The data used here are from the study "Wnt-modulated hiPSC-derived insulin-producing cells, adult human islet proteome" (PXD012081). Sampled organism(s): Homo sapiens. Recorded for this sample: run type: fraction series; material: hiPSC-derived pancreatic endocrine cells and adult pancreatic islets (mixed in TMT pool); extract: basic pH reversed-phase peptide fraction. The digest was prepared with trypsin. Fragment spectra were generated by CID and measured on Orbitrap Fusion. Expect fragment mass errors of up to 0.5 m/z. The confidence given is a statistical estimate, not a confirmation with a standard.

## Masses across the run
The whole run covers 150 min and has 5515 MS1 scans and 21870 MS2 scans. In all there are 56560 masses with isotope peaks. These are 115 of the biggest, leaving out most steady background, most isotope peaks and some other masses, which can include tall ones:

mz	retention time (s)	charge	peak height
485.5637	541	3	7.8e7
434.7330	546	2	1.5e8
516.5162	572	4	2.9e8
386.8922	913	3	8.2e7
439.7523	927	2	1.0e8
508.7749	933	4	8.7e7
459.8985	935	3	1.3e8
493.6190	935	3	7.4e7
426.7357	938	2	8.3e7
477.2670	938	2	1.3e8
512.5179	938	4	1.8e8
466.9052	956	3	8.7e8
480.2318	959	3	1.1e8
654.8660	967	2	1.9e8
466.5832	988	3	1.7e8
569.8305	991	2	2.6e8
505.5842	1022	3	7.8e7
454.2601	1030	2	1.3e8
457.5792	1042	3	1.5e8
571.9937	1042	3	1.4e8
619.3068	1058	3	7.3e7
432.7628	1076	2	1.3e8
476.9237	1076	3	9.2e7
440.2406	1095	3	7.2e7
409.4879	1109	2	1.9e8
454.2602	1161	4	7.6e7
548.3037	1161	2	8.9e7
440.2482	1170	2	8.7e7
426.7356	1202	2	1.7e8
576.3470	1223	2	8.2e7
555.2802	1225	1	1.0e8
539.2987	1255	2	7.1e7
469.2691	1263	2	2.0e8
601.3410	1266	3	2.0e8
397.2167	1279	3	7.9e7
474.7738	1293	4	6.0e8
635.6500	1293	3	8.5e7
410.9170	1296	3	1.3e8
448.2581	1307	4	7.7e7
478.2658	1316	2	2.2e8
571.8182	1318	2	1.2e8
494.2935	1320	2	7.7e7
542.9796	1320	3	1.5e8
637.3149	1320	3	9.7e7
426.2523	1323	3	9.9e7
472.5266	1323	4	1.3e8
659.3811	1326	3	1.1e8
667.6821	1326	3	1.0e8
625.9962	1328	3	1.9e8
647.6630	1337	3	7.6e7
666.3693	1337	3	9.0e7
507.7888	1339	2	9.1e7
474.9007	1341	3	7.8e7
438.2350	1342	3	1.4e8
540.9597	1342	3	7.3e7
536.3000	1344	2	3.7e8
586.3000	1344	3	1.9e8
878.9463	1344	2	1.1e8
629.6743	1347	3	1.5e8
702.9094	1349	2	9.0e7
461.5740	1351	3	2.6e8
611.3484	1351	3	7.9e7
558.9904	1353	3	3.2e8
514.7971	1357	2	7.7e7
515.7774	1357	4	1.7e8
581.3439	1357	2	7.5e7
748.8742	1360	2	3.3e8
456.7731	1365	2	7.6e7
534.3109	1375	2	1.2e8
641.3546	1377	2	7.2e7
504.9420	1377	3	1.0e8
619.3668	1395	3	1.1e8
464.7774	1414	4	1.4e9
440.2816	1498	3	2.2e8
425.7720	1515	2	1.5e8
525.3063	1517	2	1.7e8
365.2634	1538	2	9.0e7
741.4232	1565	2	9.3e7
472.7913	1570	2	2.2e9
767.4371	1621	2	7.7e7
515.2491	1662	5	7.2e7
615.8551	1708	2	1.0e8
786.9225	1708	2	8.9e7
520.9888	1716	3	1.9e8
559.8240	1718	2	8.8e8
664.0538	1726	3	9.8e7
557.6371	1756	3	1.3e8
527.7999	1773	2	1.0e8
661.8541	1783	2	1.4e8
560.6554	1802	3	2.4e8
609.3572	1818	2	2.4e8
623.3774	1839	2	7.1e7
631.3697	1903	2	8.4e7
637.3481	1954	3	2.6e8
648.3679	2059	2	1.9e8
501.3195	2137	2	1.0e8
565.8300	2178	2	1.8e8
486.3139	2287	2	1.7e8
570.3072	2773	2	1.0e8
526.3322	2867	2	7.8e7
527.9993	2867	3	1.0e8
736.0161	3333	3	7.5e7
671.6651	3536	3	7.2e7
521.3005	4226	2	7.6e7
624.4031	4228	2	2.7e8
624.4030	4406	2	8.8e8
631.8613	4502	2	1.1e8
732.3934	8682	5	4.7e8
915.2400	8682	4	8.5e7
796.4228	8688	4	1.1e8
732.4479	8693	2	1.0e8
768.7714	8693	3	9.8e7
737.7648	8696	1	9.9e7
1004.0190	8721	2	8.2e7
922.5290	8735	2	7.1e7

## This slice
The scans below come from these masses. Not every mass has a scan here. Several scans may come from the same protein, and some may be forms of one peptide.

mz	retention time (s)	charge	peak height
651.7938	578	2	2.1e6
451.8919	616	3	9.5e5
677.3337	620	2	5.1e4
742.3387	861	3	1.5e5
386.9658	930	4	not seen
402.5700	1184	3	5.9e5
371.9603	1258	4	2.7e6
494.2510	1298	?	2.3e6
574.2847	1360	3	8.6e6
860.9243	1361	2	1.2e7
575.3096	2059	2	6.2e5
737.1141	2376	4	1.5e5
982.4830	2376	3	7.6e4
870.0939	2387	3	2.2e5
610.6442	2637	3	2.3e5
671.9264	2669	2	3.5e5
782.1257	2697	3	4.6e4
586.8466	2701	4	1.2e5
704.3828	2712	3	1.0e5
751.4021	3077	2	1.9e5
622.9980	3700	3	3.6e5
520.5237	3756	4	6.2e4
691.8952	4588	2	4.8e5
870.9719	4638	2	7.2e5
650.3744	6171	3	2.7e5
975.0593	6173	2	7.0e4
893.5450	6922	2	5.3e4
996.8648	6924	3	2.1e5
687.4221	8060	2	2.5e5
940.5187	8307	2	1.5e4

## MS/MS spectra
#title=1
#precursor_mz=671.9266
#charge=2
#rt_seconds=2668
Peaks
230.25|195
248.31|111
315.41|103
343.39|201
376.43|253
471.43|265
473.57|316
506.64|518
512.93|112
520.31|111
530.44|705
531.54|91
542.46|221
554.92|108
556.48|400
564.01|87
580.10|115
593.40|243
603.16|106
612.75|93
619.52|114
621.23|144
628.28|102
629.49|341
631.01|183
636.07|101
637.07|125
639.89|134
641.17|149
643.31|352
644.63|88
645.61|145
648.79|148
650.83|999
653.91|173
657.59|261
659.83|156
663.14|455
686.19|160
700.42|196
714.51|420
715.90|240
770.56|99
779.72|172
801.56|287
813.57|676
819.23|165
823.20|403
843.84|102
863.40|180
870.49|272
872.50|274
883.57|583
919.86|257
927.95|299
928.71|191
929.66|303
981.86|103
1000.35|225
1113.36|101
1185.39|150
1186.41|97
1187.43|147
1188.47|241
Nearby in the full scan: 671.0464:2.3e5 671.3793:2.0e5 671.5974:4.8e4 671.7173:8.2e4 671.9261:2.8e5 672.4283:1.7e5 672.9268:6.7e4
Ion assignments:
ion	m/z
y1 +K(tmt)	376.43
y2 +P	473.57
y3 +G	530.44
y4 +V	629.49
y5 +A	700.42
y6 +T	801.56
y7 +A	872.50
b1 +(tmt)-L	343.39
b2 +Q	471.43
b3 +A	542.46
b4 +T	643.31
b5 +A	714.51
b6 +V	813.57
b7 +G	870.49
a1 or y4 2+	315.41
precursor-H2O 2+	663.14
y3 M+1	531.54
Plausible peptides:
1. (tmt)-LQATAVGPK(tmt) - 0.99
From: Amyloid beta precursor protein binding family B member 1 (APBB1, O00213)

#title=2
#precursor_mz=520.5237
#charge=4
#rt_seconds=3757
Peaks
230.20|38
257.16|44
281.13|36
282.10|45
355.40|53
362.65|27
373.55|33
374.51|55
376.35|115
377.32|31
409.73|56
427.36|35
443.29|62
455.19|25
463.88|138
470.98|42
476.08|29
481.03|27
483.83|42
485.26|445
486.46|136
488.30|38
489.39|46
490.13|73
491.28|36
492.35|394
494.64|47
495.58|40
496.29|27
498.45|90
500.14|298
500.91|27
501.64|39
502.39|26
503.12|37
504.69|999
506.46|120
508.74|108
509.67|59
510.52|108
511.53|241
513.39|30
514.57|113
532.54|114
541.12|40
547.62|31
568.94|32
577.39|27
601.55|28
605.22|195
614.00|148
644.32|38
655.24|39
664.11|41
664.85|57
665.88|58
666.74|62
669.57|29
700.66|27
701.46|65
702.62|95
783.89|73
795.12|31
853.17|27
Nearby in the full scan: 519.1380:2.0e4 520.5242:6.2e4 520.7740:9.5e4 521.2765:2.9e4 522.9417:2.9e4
Ion assignments:
ion	m/z
y1 +K(tmt)	376.35
y2 +H	513.39
y6 2+	463.88
y7 2+ +H	532.54
y8 2+ +Y	614.00
y10 3+ +FT	492.35
b2 +(tmt)-LM(ox)	490.13
b3 +D	605.22
b6 2+ +FTY	508.74
b6-H2O 2+ or b6-NH3 2+	500.14
y1 M+1	377.32
Plausible peptides:
1. (tmt)-LM(ox)DFTYHANIDHK(tmt) - 0.99
From: Zinc finger CCCH domain-containing protein 7A (ZC3H7A, Q8IWR0)

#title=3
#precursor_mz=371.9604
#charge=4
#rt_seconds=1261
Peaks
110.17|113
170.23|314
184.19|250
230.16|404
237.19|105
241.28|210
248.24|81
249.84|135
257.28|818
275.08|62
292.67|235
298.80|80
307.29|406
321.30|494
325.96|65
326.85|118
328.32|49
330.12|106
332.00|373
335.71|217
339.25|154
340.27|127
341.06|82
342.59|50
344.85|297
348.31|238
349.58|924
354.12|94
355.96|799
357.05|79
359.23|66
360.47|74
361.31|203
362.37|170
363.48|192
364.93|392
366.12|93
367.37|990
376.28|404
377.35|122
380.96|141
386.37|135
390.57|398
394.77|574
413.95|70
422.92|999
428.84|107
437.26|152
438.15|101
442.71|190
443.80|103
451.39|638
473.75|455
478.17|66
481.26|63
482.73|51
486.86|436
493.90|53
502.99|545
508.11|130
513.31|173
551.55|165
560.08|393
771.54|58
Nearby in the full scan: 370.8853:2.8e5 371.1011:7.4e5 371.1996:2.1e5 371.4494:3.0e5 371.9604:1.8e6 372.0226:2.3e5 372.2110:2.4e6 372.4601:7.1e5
Ion assignments:
ion	m/z
y1 +K(tmt)	376.28
y2 +H	513.31
y2 2+	257.28
y3 2+ +A	292.67
y4 2+ +L	349.58
y5 2+ +F	422.92
y6 2+ +C(cam)	502.99
y6 3+	335.71
y7 2+ +N	560.08
b1 2+ +(tmt)-H	184.19
b2 +N	481.26
b2 2+	241.28
b3 2+ +C(cam)	321.30
b4 2+ +F	394.77
b5 2+ +L	451.39
b6 2+ +A	486.86
y1-NH3	359.23
y6-H2O 2+	493.90
a1	339.25
imm(H)	110.17
y1 M+1	377.35
Plausible peptides:
1. (tmt)-HNC(cam)FLAHK(tmt) - 0.99
From: Alpha-fetoprotein (AFP, P02771)

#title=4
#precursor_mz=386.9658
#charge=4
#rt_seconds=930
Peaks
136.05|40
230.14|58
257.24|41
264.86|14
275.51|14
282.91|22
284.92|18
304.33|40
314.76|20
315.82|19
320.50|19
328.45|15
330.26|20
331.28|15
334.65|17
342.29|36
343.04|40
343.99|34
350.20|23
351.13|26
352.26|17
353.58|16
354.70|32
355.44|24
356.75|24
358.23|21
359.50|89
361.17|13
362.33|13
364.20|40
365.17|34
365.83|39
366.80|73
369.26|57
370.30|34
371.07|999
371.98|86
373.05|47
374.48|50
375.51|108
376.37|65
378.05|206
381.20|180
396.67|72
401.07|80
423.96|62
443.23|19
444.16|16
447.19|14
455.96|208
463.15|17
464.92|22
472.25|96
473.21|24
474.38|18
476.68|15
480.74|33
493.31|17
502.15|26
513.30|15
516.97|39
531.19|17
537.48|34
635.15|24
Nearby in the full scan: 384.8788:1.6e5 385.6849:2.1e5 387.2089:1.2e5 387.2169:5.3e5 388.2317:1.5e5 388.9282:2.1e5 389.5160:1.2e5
Ion assignments:
ion	m/z
y5 2+	455.96
b2 +(tmt)-GN	401.07
b3 +A	472.25
imm(Y)	136.05
b3 M+1	473.21
Plausible peptides:
1. (tmt)-GNAYHLM(ox)HK(tmt) - 0.95
From: Deubiquitinase DESI2 (DESI2, Q9BSY9)

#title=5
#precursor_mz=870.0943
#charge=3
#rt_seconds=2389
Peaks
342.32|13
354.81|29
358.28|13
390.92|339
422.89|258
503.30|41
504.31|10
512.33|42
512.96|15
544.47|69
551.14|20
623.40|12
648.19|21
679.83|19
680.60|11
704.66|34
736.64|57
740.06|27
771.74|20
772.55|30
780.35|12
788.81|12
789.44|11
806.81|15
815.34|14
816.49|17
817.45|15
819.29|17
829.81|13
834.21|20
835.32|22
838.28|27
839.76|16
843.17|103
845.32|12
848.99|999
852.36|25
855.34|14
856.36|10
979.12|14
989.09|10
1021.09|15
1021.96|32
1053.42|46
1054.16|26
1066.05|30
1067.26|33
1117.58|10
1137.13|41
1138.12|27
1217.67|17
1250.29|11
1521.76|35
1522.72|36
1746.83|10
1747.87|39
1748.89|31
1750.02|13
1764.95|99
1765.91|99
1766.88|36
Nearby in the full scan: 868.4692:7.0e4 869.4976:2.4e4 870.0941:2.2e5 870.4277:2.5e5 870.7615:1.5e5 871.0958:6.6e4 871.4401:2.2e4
Ion assignments:
ion	m/z
y4	503.30
y14	1521.76
y16 +QD	1764.95
y19 2+ +RPN(deam)	1067.26
b5 2+	422.89
b7 2+ +QD	544.47
b11 2+	736.64
b12 2+ +A	771.74
b17 2+	1053.42
y16-NH3	1747.87
y4 M+1	504.31
y14 M+1	1522.72
y16-NH3 M+1	1748.89
y16 M+1	1765.91
Plausible peptides:
1. (tmt)-M(ox)VRPN(deam)QDGTLIASC(cam)SNDQTVR - 0.95
From: Platelet-activating factor acetylhydrolase IB subunit beta (PAFAH1B1, P43034)

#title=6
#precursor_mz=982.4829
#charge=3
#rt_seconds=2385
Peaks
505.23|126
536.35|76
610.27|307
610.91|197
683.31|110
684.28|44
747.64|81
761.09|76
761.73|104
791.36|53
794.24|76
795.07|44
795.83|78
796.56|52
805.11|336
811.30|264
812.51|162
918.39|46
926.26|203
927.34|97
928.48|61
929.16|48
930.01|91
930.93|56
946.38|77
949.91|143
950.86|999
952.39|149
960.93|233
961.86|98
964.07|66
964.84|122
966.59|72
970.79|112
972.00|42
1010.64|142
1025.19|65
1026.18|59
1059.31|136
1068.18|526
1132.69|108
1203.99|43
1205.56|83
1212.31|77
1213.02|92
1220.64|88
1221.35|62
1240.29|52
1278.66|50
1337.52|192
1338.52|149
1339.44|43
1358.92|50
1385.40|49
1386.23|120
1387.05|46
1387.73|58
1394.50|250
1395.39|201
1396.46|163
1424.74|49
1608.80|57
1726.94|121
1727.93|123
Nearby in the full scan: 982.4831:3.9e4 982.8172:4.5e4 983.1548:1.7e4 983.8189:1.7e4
Ion assignments:
ion	m/z
y2 +C(cam)K(tmt)	536.35
y3 +F	683.31
y4 +Q	811.30
y5 +D	926.26
y9	1337.52
y10 +S	1424.74
y13 +SSQ	1726.94
y17 2+	1221.35
b2 +(tmt)-C(cam)D	505.23
b6 2+	610.27
b9 2+ +SSQ	761.73
b10 +S	1608.80
b10 2+	805.11
b13 2+ +PSQ	960.93
b14 2+ +V	1010.64
b15 2+ +D	1068.18
b17 2+ +QF	1205.56
y4-NH3	794.24
b10-H2O 2+	795.83
b13-NH3 2+ or b13-H2O 2+	952.39
b15-H2O 2+ or b15-NH3 2+	1059.31
y3 M+1	684.28
y4-NH3 M+1	795.07
y5 M+1	927.34
y9 M+1	1338.52
y13 M+1	1727.93
Plausible peptides:
1. (tmt)-C(cam)DQNK(tmt)DSSQSPSQVDQFC(cam)K(tmt) - 0.99
From: Ras-related protein Rab-32 (RAB32, Q13637)

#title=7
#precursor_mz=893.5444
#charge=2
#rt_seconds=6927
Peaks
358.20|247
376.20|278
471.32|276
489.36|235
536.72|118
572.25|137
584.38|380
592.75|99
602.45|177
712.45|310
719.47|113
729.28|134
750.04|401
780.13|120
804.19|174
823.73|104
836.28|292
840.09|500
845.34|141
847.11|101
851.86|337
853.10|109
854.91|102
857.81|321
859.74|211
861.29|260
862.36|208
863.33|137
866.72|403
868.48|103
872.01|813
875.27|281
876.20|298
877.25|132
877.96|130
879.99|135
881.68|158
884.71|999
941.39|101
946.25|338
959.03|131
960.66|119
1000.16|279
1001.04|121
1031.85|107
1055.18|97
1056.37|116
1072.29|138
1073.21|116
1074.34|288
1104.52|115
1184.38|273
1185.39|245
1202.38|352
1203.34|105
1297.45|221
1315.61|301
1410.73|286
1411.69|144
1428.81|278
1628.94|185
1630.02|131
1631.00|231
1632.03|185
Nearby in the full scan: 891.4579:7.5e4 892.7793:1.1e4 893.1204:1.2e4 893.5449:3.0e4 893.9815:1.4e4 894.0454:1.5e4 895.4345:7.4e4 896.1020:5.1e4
Ion assignments:
ion	m/z
y1 +K(tmt)	376.20
y2 +L	489.36
y3 +I	602.45
y5 +NE	845.34
y6 +T	946.25
y7 +Q	1074.34
y8 +Q	1202.38
y9 +L	1315.61
y10 +L	1428.81
b1 +(tmt)-Q	358.20
b2 +L	471.32
b3 +L	584.38
b4 +Q	712.45
b6 +QT	941.39
b8 +NE	1184.38
b10 +IL	1410.73
precursor-H2O 2+	884.71
b8 M+1	1185.39
y8 M+1	1203.34
b10 M+1	1411.69
Plausible peptides:
1. (tmt)-QLLQQTNEILK(tmt) - 0.99
From: Angiopoietin-1 (ANGPT1, Q15389)

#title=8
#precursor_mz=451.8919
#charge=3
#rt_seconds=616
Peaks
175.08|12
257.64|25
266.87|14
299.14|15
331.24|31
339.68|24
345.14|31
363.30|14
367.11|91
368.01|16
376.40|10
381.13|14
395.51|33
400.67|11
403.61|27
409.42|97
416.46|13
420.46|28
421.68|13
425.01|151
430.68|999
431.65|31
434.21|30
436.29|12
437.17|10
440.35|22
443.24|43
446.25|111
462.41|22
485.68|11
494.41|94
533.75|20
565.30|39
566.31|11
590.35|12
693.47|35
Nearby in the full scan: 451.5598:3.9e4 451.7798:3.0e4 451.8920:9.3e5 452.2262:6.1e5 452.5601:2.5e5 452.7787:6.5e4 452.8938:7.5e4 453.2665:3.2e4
Ion assignments:
ion	m/z
y4	565.30
y5 +Q	693.47
y7 2+ +M(ox)M(ox)	494.41
b1 +(tmt)-H	367.11
b2 2+ +M(ox)	257.64
b3 2+ +M(ox)	331.24
b4 2+ +Q	395.51
b6 2+ +NY	533.75
y3-NH3	434.21
b5-H2O 2+	443.24
precursor-H2O 3+	446.25
b1 M+1	368.01
y4 M+1	566.31
Plausible peptides:
1. (tmt)-HM(ox)M(ox)QNYLR - 0.99
From: Sorting nexin-33 (SNX33, Q8WV41)

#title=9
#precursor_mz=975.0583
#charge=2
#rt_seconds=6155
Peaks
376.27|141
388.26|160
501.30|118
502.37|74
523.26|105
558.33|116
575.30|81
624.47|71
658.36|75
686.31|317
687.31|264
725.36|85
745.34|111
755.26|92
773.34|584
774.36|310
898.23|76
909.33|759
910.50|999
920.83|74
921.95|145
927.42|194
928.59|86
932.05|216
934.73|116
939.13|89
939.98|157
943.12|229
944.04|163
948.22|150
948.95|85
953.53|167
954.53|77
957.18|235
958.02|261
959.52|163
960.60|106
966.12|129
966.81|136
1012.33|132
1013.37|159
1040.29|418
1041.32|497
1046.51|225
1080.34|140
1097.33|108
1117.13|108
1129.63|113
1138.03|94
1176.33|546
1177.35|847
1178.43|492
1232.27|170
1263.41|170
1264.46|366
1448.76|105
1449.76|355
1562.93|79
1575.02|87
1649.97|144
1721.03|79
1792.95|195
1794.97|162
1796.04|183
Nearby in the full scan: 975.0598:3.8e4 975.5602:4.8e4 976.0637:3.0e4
Ion assignments:
ion	m/z
y1 +K(tmt)	376.27
y2 +F	523.26
y3 +T	624.47
y4 +T	725.36
y6 +PS	909.33
y9 +PGL	1176.33
y10 +S	1263.41
y12 +GQ	1448.76
b2 +(tmt)-AS	388.26
b3 +I	501.30
b4 +G	558.33
b5 +Q	686.31
b6 +S	773.34
b8 +PG	927.42
b9 +L	1040.29
b6-H2O	755.26
a5	658.36
a6	745.34
precursor-H2O 2+	966.12
b6 M+1	774.36
b8 M+1	928.59
Plausible peptides:
1. (tmt)-ASIGQSPGLPSTTFK(tmt) - 0.99
From: Regulation of nuclear pre-mRNA domain-containing protein 2 (RPRD2, Q5VT52)

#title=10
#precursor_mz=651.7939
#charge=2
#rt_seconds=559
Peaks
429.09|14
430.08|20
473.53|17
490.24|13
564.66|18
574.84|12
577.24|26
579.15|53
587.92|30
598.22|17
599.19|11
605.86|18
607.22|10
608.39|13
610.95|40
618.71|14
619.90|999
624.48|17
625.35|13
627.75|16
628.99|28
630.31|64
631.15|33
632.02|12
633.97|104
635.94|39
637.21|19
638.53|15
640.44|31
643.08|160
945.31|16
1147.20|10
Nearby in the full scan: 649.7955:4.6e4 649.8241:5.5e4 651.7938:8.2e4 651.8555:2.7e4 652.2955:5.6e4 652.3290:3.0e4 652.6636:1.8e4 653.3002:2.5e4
Ion assignments:
ion	m/z
y5	579.15
precursor-H2O 2+	643.08
Plausible peptides:
1. (tmt)-SSC(cam)C(cam)M(ox)GLSR - 0.90
From: Unconventional myosin-XVIIIa (MYO18A, Q92614)

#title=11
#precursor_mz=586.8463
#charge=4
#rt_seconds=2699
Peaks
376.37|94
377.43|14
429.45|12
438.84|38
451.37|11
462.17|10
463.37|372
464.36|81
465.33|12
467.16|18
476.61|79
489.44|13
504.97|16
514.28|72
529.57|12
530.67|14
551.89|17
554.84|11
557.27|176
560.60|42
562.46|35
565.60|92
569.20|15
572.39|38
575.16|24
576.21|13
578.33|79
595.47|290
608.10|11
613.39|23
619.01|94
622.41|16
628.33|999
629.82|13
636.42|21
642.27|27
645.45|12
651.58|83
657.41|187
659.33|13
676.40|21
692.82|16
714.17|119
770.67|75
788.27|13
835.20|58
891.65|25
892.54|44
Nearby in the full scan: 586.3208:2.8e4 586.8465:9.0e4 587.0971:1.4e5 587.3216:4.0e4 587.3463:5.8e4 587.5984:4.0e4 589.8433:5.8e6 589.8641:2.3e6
Ion assignments:
ion	m/z
y1 +K(tmt)	376.37
y2 +S	463.37
y3 +V	562.46
y4 +N	676.40
b8 2+	714.17
b9 2+ +I	770.67
b10 2+ +E	835.20
b11 3+ +N	595.47
b12 3+ +V	628.33
b10 3+ or y8-H2O 2+	557.27
b7 2+ or b13 3+	657.41
y1 M+1	377.43
y2 M+1	464.36
Plausible peptides:
1. (tmt)-K(tmt)THTC(cam)QVIIENVSK(tmt) - 0.99
From: Zinc finger protein 280C (ZNF280C, Q8ND82)

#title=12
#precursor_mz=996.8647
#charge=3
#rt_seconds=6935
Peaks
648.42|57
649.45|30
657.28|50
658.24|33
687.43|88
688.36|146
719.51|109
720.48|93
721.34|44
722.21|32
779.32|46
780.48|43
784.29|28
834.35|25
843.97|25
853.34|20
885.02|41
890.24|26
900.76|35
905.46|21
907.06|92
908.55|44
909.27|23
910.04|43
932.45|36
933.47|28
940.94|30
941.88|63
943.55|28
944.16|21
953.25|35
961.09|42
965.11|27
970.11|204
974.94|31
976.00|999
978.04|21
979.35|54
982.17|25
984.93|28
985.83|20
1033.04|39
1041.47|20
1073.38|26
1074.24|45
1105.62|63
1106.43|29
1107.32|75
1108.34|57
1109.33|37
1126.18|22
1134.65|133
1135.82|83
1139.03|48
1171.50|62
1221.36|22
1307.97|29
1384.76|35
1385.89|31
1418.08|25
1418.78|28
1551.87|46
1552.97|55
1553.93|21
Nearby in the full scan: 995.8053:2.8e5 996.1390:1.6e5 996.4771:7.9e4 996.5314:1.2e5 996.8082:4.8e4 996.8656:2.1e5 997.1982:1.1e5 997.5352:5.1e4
Ion assignments:
ion	m/z
y4	648.42
y5 +M	779.32
y12	1551.87
y16 2+	1134.65
b8 2+	719.51
b11 2+ +Q(deam)TT	885.02
b13 2+ +IS	984.93
b15 2+ +LQ	1105.62
b13-H2O 2+	976.00
y4 M+1	649.45
y12 M+1	1552.97
Plausible peptides:
1. (tmt)-M(ox)QTDK(tmt)PFDQ(deam)TTISLQMGTNK(tmt) - 0.50
2. (tmt)-M(ox)QTDK(tmt)PFDQTTISLQ(deam)MGTNK(tmt) - 0.20
3. (tmt)-M(ox)QTDK(tmt)PFDQTTISLQMGTNK(tmt) with an M+1 precursor - 0.10
4. (tmt)-M(ox)QTDK(tmt)PFDQTTISLQMGTN(deam)K(tmt) - 0.05
5. something else - 0.15
From: Calponin-3 (CNN3, Q15417), if the peptide is right

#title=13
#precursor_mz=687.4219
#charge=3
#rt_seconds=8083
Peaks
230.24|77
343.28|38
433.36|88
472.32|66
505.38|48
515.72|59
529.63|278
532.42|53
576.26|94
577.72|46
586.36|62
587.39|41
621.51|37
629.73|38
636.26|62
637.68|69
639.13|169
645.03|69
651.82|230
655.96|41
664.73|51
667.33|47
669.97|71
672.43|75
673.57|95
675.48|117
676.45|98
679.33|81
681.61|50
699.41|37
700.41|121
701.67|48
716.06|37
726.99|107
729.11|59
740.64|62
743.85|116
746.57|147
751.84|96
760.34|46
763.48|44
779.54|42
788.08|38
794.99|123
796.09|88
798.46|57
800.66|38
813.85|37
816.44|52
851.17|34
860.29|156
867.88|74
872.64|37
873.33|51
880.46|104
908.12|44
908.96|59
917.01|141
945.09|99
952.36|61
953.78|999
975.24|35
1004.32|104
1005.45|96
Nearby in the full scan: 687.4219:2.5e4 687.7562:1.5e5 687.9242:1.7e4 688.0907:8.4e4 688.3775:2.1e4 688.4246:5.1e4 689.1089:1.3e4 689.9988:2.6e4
Ion assignments: -
Plausible peptides: unassigned

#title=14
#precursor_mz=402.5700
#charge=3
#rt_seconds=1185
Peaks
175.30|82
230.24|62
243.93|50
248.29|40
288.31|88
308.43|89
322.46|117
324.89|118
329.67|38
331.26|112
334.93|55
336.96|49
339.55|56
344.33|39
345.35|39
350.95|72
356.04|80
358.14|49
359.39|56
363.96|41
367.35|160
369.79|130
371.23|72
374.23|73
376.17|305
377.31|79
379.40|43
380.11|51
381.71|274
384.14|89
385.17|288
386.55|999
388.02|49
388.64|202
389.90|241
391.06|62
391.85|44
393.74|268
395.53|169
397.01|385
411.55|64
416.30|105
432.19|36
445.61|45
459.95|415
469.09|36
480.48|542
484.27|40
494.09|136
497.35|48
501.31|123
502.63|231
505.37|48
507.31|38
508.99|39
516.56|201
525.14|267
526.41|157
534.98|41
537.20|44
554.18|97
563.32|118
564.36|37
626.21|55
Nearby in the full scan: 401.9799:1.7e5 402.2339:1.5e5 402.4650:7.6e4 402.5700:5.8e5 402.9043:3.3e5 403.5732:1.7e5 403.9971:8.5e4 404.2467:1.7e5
Ion assignments:
ion	m/z
y1 +R	175.30
y2 +I	288.31
y3 +Q	416.30
y4 +F	563.32
b3 2+ +(tmt)-RQE	322.46
b5 2+ +FQ	459.95
b6 2+ +I	516.56
precursor-H2O 3+	397.01
y4 M+1	564.36
Plausible peptides:
1. (tmt)-RQEFQIR - 0.90
From: Kinesin-like protein KIF21B (KIF21B, O75037)

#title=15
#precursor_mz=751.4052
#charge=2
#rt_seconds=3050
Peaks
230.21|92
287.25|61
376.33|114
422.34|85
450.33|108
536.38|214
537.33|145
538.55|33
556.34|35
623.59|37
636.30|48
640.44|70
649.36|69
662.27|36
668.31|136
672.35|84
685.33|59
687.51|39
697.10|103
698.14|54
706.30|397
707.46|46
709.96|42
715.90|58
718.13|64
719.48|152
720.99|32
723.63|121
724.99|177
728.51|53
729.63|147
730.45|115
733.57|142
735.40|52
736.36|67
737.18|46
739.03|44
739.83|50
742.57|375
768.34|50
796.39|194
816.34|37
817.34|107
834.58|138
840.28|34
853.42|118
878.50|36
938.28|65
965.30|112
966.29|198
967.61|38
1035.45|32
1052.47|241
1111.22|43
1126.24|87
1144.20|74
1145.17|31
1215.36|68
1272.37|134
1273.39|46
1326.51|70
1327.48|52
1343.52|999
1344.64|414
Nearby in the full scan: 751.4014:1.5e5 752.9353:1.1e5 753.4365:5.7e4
Ion assignments:
ion	m/z
y1 +K(tmt)	376.33
y2 +C(cam)	536.38
y3 +L	649.36
y4 +G	706.30
y5 +Q	834.58
y6 +M	965.30
y7 +S	1052.47
b1 +(tmt)-G	287.25
b2 +Y	450.33
b4 +SM	668.31
b5 +Q	796.39
b6 +G	853.42
b7 +L	966.29
y5-NH3	817.34
y7-NH3	1035.45
a2	422.34
a5	768.34
precursor-H2O 2+	742.57
y4 M+1	707.46
Plausible peptides:
1. (tmt)-GYSMQGLC(cam)K(tmt) - 0.90
From: Solute carrier family 25 member 3 (SLC25A3, Q00325)

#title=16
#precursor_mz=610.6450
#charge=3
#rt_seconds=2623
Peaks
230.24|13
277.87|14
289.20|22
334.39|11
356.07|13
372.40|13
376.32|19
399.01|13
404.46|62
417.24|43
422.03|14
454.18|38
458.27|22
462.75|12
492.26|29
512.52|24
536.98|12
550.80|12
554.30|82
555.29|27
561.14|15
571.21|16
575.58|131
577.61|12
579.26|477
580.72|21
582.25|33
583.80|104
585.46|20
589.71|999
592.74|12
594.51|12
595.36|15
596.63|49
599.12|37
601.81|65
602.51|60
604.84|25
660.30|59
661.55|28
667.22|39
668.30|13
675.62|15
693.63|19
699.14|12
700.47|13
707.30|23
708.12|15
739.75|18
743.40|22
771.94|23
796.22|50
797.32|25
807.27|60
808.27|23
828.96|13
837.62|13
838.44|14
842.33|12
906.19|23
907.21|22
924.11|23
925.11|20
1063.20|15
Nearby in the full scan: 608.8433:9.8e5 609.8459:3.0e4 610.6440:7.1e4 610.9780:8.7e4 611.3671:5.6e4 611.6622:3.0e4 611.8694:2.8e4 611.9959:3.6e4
Ion assignments:
ion	m/z
y3 +GGR	289.20
y4 +Q	417.24
y5 +H	554.30
y6 +L	667.22
y7 +E	796.22
y9 2+ +VQ	512.52
y13 2+	743.40
b2 +(tmt)-DF	492.26
b4 +PA	660.30
b5 +M(ox)	807.27
b8 2+ +VQE	582.25
b10 2+ +LH	707.30
y5 M+1	555.29
y6 M+1	668.30
y7 M+1	797.32
b5 M+1	808.27
Plausible peptides:
1. (tmt)-DFPAM(ox)VQELHQGGR - 0.99
From: Lysosomal alpha-glucosidase (GAA, P10253)

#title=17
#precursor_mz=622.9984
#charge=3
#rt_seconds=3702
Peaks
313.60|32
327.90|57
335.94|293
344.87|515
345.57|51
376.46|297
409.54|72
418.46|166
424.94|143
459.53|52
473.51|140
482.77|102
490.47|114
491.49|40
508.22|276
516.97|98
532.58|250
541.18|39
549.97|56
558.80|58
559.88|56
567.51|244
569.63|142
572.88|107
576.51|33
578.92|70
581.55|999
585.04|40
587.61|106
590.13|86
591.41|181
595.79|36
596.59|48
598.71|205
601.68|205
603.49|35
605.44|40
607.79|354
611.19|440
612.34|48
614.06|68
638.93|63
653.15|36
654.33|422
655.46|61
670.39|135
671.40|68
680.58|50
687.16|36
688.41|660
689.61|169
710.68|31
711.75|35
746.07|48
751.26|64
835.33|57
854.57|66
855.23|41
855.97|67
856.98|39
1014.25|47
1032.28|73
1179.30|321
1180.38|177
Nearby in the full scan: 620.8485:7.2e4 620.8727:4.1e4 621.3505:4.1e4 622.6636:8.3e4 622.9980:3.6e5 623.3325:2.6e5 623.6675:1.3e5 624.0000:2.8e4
Ion assignments:
ion	m/z
y2 +NK(tmt)	490.47
y3 +T	591.41
y4 +P	688.41
y4 2+	344.87
y5 2+ +F	418.46
y8 2+ +PPS	558.80
y9 2+ +P	607.79
b3 +(tmt)-NM(ox)Y	654.33
b4 +P	751.26
b5 2+ +P	424.94
b6 2+ +P	473.51
b7 2+ +S	516.97
b8 2+ +F	590.13
b9 2+ +P	638.93
y4-H2O	670.39
b8-H2O 2+	581.55
y1 or b4 2+	376.46
y9-H2O 2+ or y9-NH3 2+	598.71
y2 M+1	491.49
b3 M+1	655.46
Plausible peptides:
1. (tmt)-NM(ox)YPPPSFPTNK(tmt) - 0.99
From: Pogo transposable element with ZNF domain (POGZ, Q7Z3K3)

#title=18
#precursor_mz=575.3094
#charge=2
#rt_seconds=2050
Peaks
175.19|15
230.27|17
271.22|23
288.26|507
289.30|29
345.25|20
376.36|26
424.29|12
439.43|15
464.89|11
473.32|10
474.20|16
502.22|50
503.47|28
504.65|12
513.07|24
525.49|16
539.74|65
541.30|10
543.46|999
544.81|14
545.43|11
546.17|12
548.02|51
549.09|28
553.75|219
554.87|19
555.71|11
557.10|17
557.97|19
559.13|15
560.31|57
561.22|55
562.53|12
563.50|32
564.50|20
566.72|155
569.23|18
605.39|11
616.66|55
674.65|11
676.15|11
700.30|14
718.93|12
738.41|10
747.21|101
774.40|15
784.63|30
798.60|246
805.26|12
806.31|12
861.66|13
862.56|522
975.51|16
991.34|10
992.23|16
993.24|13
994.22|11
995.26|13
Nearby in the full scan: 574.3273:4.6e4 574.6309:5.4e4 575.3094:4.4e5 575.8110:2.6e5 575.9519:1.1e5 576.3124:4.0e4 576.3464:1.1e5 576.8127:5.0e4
Ion assignments:
ion	m/z
y2 +LR	288.26
b1 +(tmt)-D	345.25
b5	747.21
b6 +D	862.56
y2-NH3	271.22
Plausible peptides:
1. (tmt)-DM(ox)LAADLR - 0.95
From: Protein mono-ADP-ribosyltransferase PARP16 (PARP16, Q8N5Y8)

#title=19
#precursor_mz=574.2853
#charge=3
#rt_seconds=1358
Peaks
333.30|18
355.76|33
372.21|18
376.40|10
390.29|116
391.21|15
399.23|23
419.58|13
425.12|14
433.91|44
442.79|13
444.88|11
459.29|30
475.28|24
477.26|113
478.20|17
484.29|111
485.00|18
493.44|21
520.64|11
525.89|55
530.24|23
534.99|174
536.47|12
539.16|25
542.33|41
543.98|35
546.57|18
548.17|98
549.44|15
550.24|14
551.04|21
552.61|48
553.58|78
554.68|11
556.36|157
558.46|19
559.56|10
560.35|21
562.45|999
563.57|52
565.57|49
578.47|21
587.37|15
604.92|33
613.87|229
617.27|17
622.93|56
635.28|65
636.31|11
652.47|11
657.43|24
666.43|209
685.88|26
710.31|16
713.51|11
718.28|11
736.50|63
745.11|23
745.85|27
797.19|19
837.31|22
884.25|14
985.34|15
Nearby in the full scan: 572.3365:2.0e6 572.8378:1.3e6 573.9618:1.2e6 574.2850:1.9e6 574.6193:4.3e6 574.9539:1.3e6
Ion assignments:
ion	m/z
y4	390.29
y5 +S	477.26
y6 +A	548.17
y7 +S	635.28
y9 +TT	837.31
b7 2+	493.44
b8 2+ +T	543.98
b10 2+ +SA	622.93
b11 2+ +S	666.43
y5-H2O	459.29
y6-H2O	530.24
b7-H2O 2+	484.29
b8-H2O 2+	534.99
b10-H2O 2+	613.87
y4 M+1	391.21
y5 M+1	478.20
y7 M+1	636.31
Plausible peptides:
1. (tmt)-SVFM(ox)SSTTSASGTGR - 0.99
From: E3 UFM1-protein ligase 1 (UFL1, O94874)

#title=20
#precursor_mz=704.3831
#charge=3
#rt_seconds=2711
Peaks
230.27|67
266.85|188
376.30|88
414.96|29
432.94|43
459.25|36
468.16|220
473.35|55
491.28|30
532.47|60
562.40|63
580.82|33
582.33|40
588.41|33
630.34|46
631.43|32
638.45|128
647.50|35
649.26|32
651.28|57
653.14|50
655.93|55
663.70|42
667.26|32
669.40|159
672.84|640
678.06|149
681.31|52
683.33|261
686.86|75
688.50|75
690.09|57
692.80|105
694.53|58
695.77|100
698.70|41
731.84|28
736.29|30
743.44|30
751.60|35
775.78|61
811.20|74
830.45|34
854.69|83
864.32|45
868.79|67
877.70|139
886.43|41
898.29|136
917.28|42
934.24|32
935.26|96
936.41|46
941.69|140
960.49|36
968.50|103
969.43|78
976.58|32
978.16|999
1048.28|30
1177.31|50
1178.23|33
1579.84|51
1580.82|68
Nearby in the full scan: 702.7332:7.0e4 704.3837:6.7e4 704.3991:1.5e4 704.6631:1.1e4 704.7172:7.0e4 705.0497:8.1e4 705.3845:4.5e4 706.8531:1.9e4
Ion assignments:
ion	m/z
y1 +K(tmt)	376.30
y2 2+ +R	266.85
y3 +D	647.50
y10 2+	653.14
y11 2+ +A	688.50
y12 2+ +S	731.84
y13 2+ +S	775.78
y14 2+ +A	811.20
y15 2+ +S	854.69
y16 2+ +S	898.29
b3 +(tmt)-SSS	491.28
b4 +A	562.40
b5 +S	649.26
b6 +S	736.29
b8 +AG	864.32
b8 2+	432.94
b9 +A	935.26
b15	1579.84
y3-NH3	630.34
y4-NH3	743.44
y5-NH3	830.45
b3-H2O	473.35
b9 2+ or y6 2+	468.16
b9 M+1	936.41
Plausible peptides:
1. (tmt)-SSSASSAGALESSLDRK(tmt) - 0.99
From: Regulation of nuclear pre-mRNA domain-containing protein 2 (RPRD2, Q5VT52)

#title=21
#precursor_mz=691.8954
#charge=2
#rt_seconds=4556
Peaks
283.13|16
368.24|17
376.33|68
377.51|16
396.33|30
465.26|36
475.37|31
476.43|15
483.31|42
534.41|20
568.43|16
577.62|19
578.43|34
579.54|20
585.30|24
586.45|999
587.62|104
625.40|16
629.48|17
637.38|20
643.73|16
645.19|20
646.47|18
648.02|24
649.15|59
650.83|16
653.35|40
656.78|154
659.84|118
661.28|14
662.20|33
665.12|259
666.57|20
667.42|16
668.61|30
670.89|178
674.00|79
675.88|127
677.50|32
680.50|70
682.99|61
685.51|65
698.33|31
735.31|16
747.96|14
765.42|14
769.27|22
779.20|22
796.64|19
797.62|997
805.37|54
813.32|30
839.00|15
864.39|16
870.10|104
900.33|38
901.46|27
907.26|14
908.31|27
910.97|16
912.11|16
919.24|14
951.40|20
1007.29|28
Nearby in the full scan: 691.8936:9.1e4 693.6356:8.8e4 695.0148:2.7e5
Ion assignments: -
Plausible peptides: no confident match

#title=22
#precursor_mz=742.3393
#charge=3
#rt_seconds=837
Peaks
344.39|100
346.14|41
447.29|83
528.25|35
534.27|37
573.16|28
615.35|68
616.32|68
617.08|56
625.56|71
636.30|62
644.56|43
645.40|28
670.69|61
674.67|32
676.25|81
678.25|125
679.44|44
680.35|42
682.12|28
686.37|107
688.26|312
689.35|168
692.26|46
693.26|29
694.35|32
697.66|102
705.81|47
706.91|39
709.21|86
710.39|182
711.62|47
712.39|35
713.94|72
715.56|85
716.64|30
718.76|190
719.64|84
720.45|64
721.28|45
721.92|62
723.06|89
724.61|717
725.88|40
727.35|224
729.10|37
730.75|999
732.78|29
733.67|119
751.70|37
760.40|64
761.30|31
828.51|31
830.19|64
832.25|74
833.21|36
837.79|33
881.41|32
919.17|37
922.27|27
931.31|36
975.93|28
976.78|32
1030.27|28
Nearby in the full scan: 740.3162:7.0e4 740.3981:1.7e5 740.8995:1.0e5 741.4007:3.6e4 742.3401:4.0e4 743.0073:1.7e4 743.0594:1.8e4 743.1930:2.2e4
Ion assignments:
ion	m/z
y3 +GNR	346.14
y4 +T	447.29
y5 +S	534.27
y7 +PG	688.26
y9 +SG	832.25
b1 +(tmt)-N	344.39
b3 +PS	528.25
b4 +S	615.35
b5 +A	686.37
b12 2+	697.66
y8-H2O	727.35
y7 M+1	689.35
y9 M+1	833.21
Plausible peptides:
1. (tmt)-NPSSAGSW(diox)NSGSSGPGSTGNR - 0.85
2. something else - 0.15
From: Fibrinogen alpha chain (FGA, P02671)

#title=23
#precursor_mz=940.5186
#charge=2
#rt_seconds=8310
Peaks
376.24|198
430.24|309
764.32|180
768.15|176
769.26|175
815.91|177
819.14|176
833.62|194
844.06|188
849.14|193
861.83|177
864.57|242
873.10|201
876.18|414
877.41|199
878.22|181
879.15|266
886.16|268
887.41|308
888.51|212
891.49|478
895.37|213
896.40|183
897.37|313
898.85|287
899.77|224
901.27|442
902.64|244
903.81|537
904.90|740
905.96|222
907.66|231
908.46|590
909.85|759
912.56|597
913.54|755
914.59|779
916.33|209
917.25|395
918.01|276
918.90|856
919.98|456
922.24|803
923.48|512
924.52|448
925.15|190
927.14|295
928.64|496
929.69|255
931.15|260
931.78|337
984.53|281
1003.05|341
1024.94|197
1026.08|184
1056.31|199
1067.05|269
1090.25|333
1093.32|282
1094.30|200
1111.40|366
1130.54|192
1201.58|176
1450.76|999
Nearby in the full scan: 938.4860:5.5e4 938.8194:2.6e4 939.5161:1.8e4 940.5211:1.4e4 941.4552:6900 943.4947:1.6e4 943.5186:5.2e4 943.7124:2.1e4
Ion assignments:
ion	m/z
y1 +K(tmt)	376.24
y5	864.57
y7 +SC(cam)	1111.40
y10 +PLE	1450.76
b2 +(tmt)-SI	430.24
precursor-H2O 2+	931.78
Plausible peptides:
1. (tmt)-SIPLESC(cam)FNINK(tmt) - 0.60
2. something else - 0.40
From: Insulin receptor substrate 1 (IRS1, P35568), if the peptide is right

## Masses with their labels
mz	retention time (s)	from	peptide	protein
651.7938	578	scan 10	(tmt)-SSC(cam)C(cam)M(ox)GLSR	MYO18A
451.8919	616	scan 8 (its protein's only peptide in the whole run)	(tmt)-HM(ox)M(ox)QNYLR	SNX33 (rests on one peptide)
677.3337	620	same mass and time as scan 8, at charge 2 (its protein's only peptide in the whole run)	(tmt)-HM(ox)M(ox)QNYLR	SNX33 (rests on one peptide)
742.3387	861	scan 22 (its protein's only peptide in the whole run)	(tmt)-NPSSAGSW(diox)NSGSSGPGSTGNR	FGA (rests on one peptide)
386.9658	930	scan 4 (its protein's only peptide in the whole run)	(tmt)-GNAYHLM(ox)HK(tmt)	DESI2 (rests on one peptide)
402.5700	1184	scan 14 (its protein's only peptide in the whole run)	(tmt)-RQEFQIR	KIF21B (rests on one peptide)
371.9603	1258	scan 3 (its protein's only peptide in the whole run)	(tmt)-HNC(cam)FLAHK(tmt)	AFP (rests on one peptide)
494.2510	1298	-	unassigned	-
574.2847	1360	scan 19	(tmt)-SVFM(ox)SSTTSASGTGR	UFL1
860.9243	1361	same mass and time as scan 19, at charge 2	(tmt)-SVFM(ox)SSTTSASGTGR	UFL1
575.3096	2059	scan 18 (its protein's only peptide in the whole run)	(tmt)-DM(ox)LAADLR	PARP16 (rests on one peptide)
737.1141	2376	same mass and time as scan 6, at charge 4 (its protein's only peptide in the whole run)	(tmt)-C(cam)DQNK(tmt)DSSQSPSQVDQFC(cam)K(tmt)	RAB32 (rests on one peptide)
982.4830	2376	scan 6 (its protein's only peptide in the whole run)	(tmt)-C(cam)DQNK(tmt)DSSQSPSQVDQFC(cam)K(tmt)	RAB32 (rests on one peptide)
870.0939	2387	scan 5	(tmt)-M(ox)VRPN(deam)QDGTLIASC(cam)SNDQTVR	PAFAH1B1
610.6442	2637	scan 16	(tmt)-DFPAM(ox)VQELHQGGR	GAA
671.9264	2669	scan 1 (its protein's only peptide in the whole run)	(tmt)-LQATAVGPK(tmt)	APBB1 (rests on one peptide)
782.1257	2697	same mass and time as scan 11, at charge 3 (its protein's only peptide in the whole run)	(tmt)-K(tmt)THTC(cam)QVIIENVSK(tmt)	ZNF280C (rests on one peptide)
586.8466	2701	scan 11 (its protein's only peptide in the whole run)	(tmt)-K(tmt)THTC(cam)QVIIENVSK(tmt)	ZNF280C (rests on one peptide)
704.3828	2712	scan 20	(tmt)-SSSASSAGALESSLDRK(tmt)	RPRD2
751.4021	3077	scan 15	(tmt)-GYSMQGLC(cam)K(tmt)	SLC25A3
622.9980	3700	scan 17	(tmt)-NM(ox)YPPPSFPTNK(tmt)	POGZ
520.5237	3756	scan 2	(tmt)-LM(ox)DFTYHANIDHK(tmt)	ZC3H7A
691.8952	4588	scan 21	unassigned	-
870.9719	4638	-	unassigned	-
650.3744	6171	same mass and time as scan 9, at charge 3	(tmt)-ASIGQSPGLPSTTFK(tmt)	RPRD2
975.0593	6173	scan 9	(tmt)-ASIGQSPGLPSTTFK(tmt)	RPRD2
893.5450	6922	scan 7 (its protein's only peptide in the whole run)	(tmt)-QLLQQTNEILK(tmt)	ANGPT1 (rests on one peptide)
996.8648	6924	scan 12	(tmt)-M(ox)QTDK(tmt)PFDQ(deam)TTISLQMGTNK(tmt) (only a guess)	CNN3, if the peptide is right
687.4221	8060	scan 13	unassigned	-
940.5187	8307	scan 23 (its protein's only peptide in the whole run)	(tmt)-SIPLESC(cam)FNINK(tmt) (uncertain)	IRS1, if the peptide is right (rests on one peptide)

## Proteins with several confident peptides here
- Scans 9 and 20: 2 peptides of Regulation of nuclear pre-mRNA domain-containing protein 2 (RPRD2, Q5VT52). These scans cover residues 14-30 and 609-623 of its 1461 residues.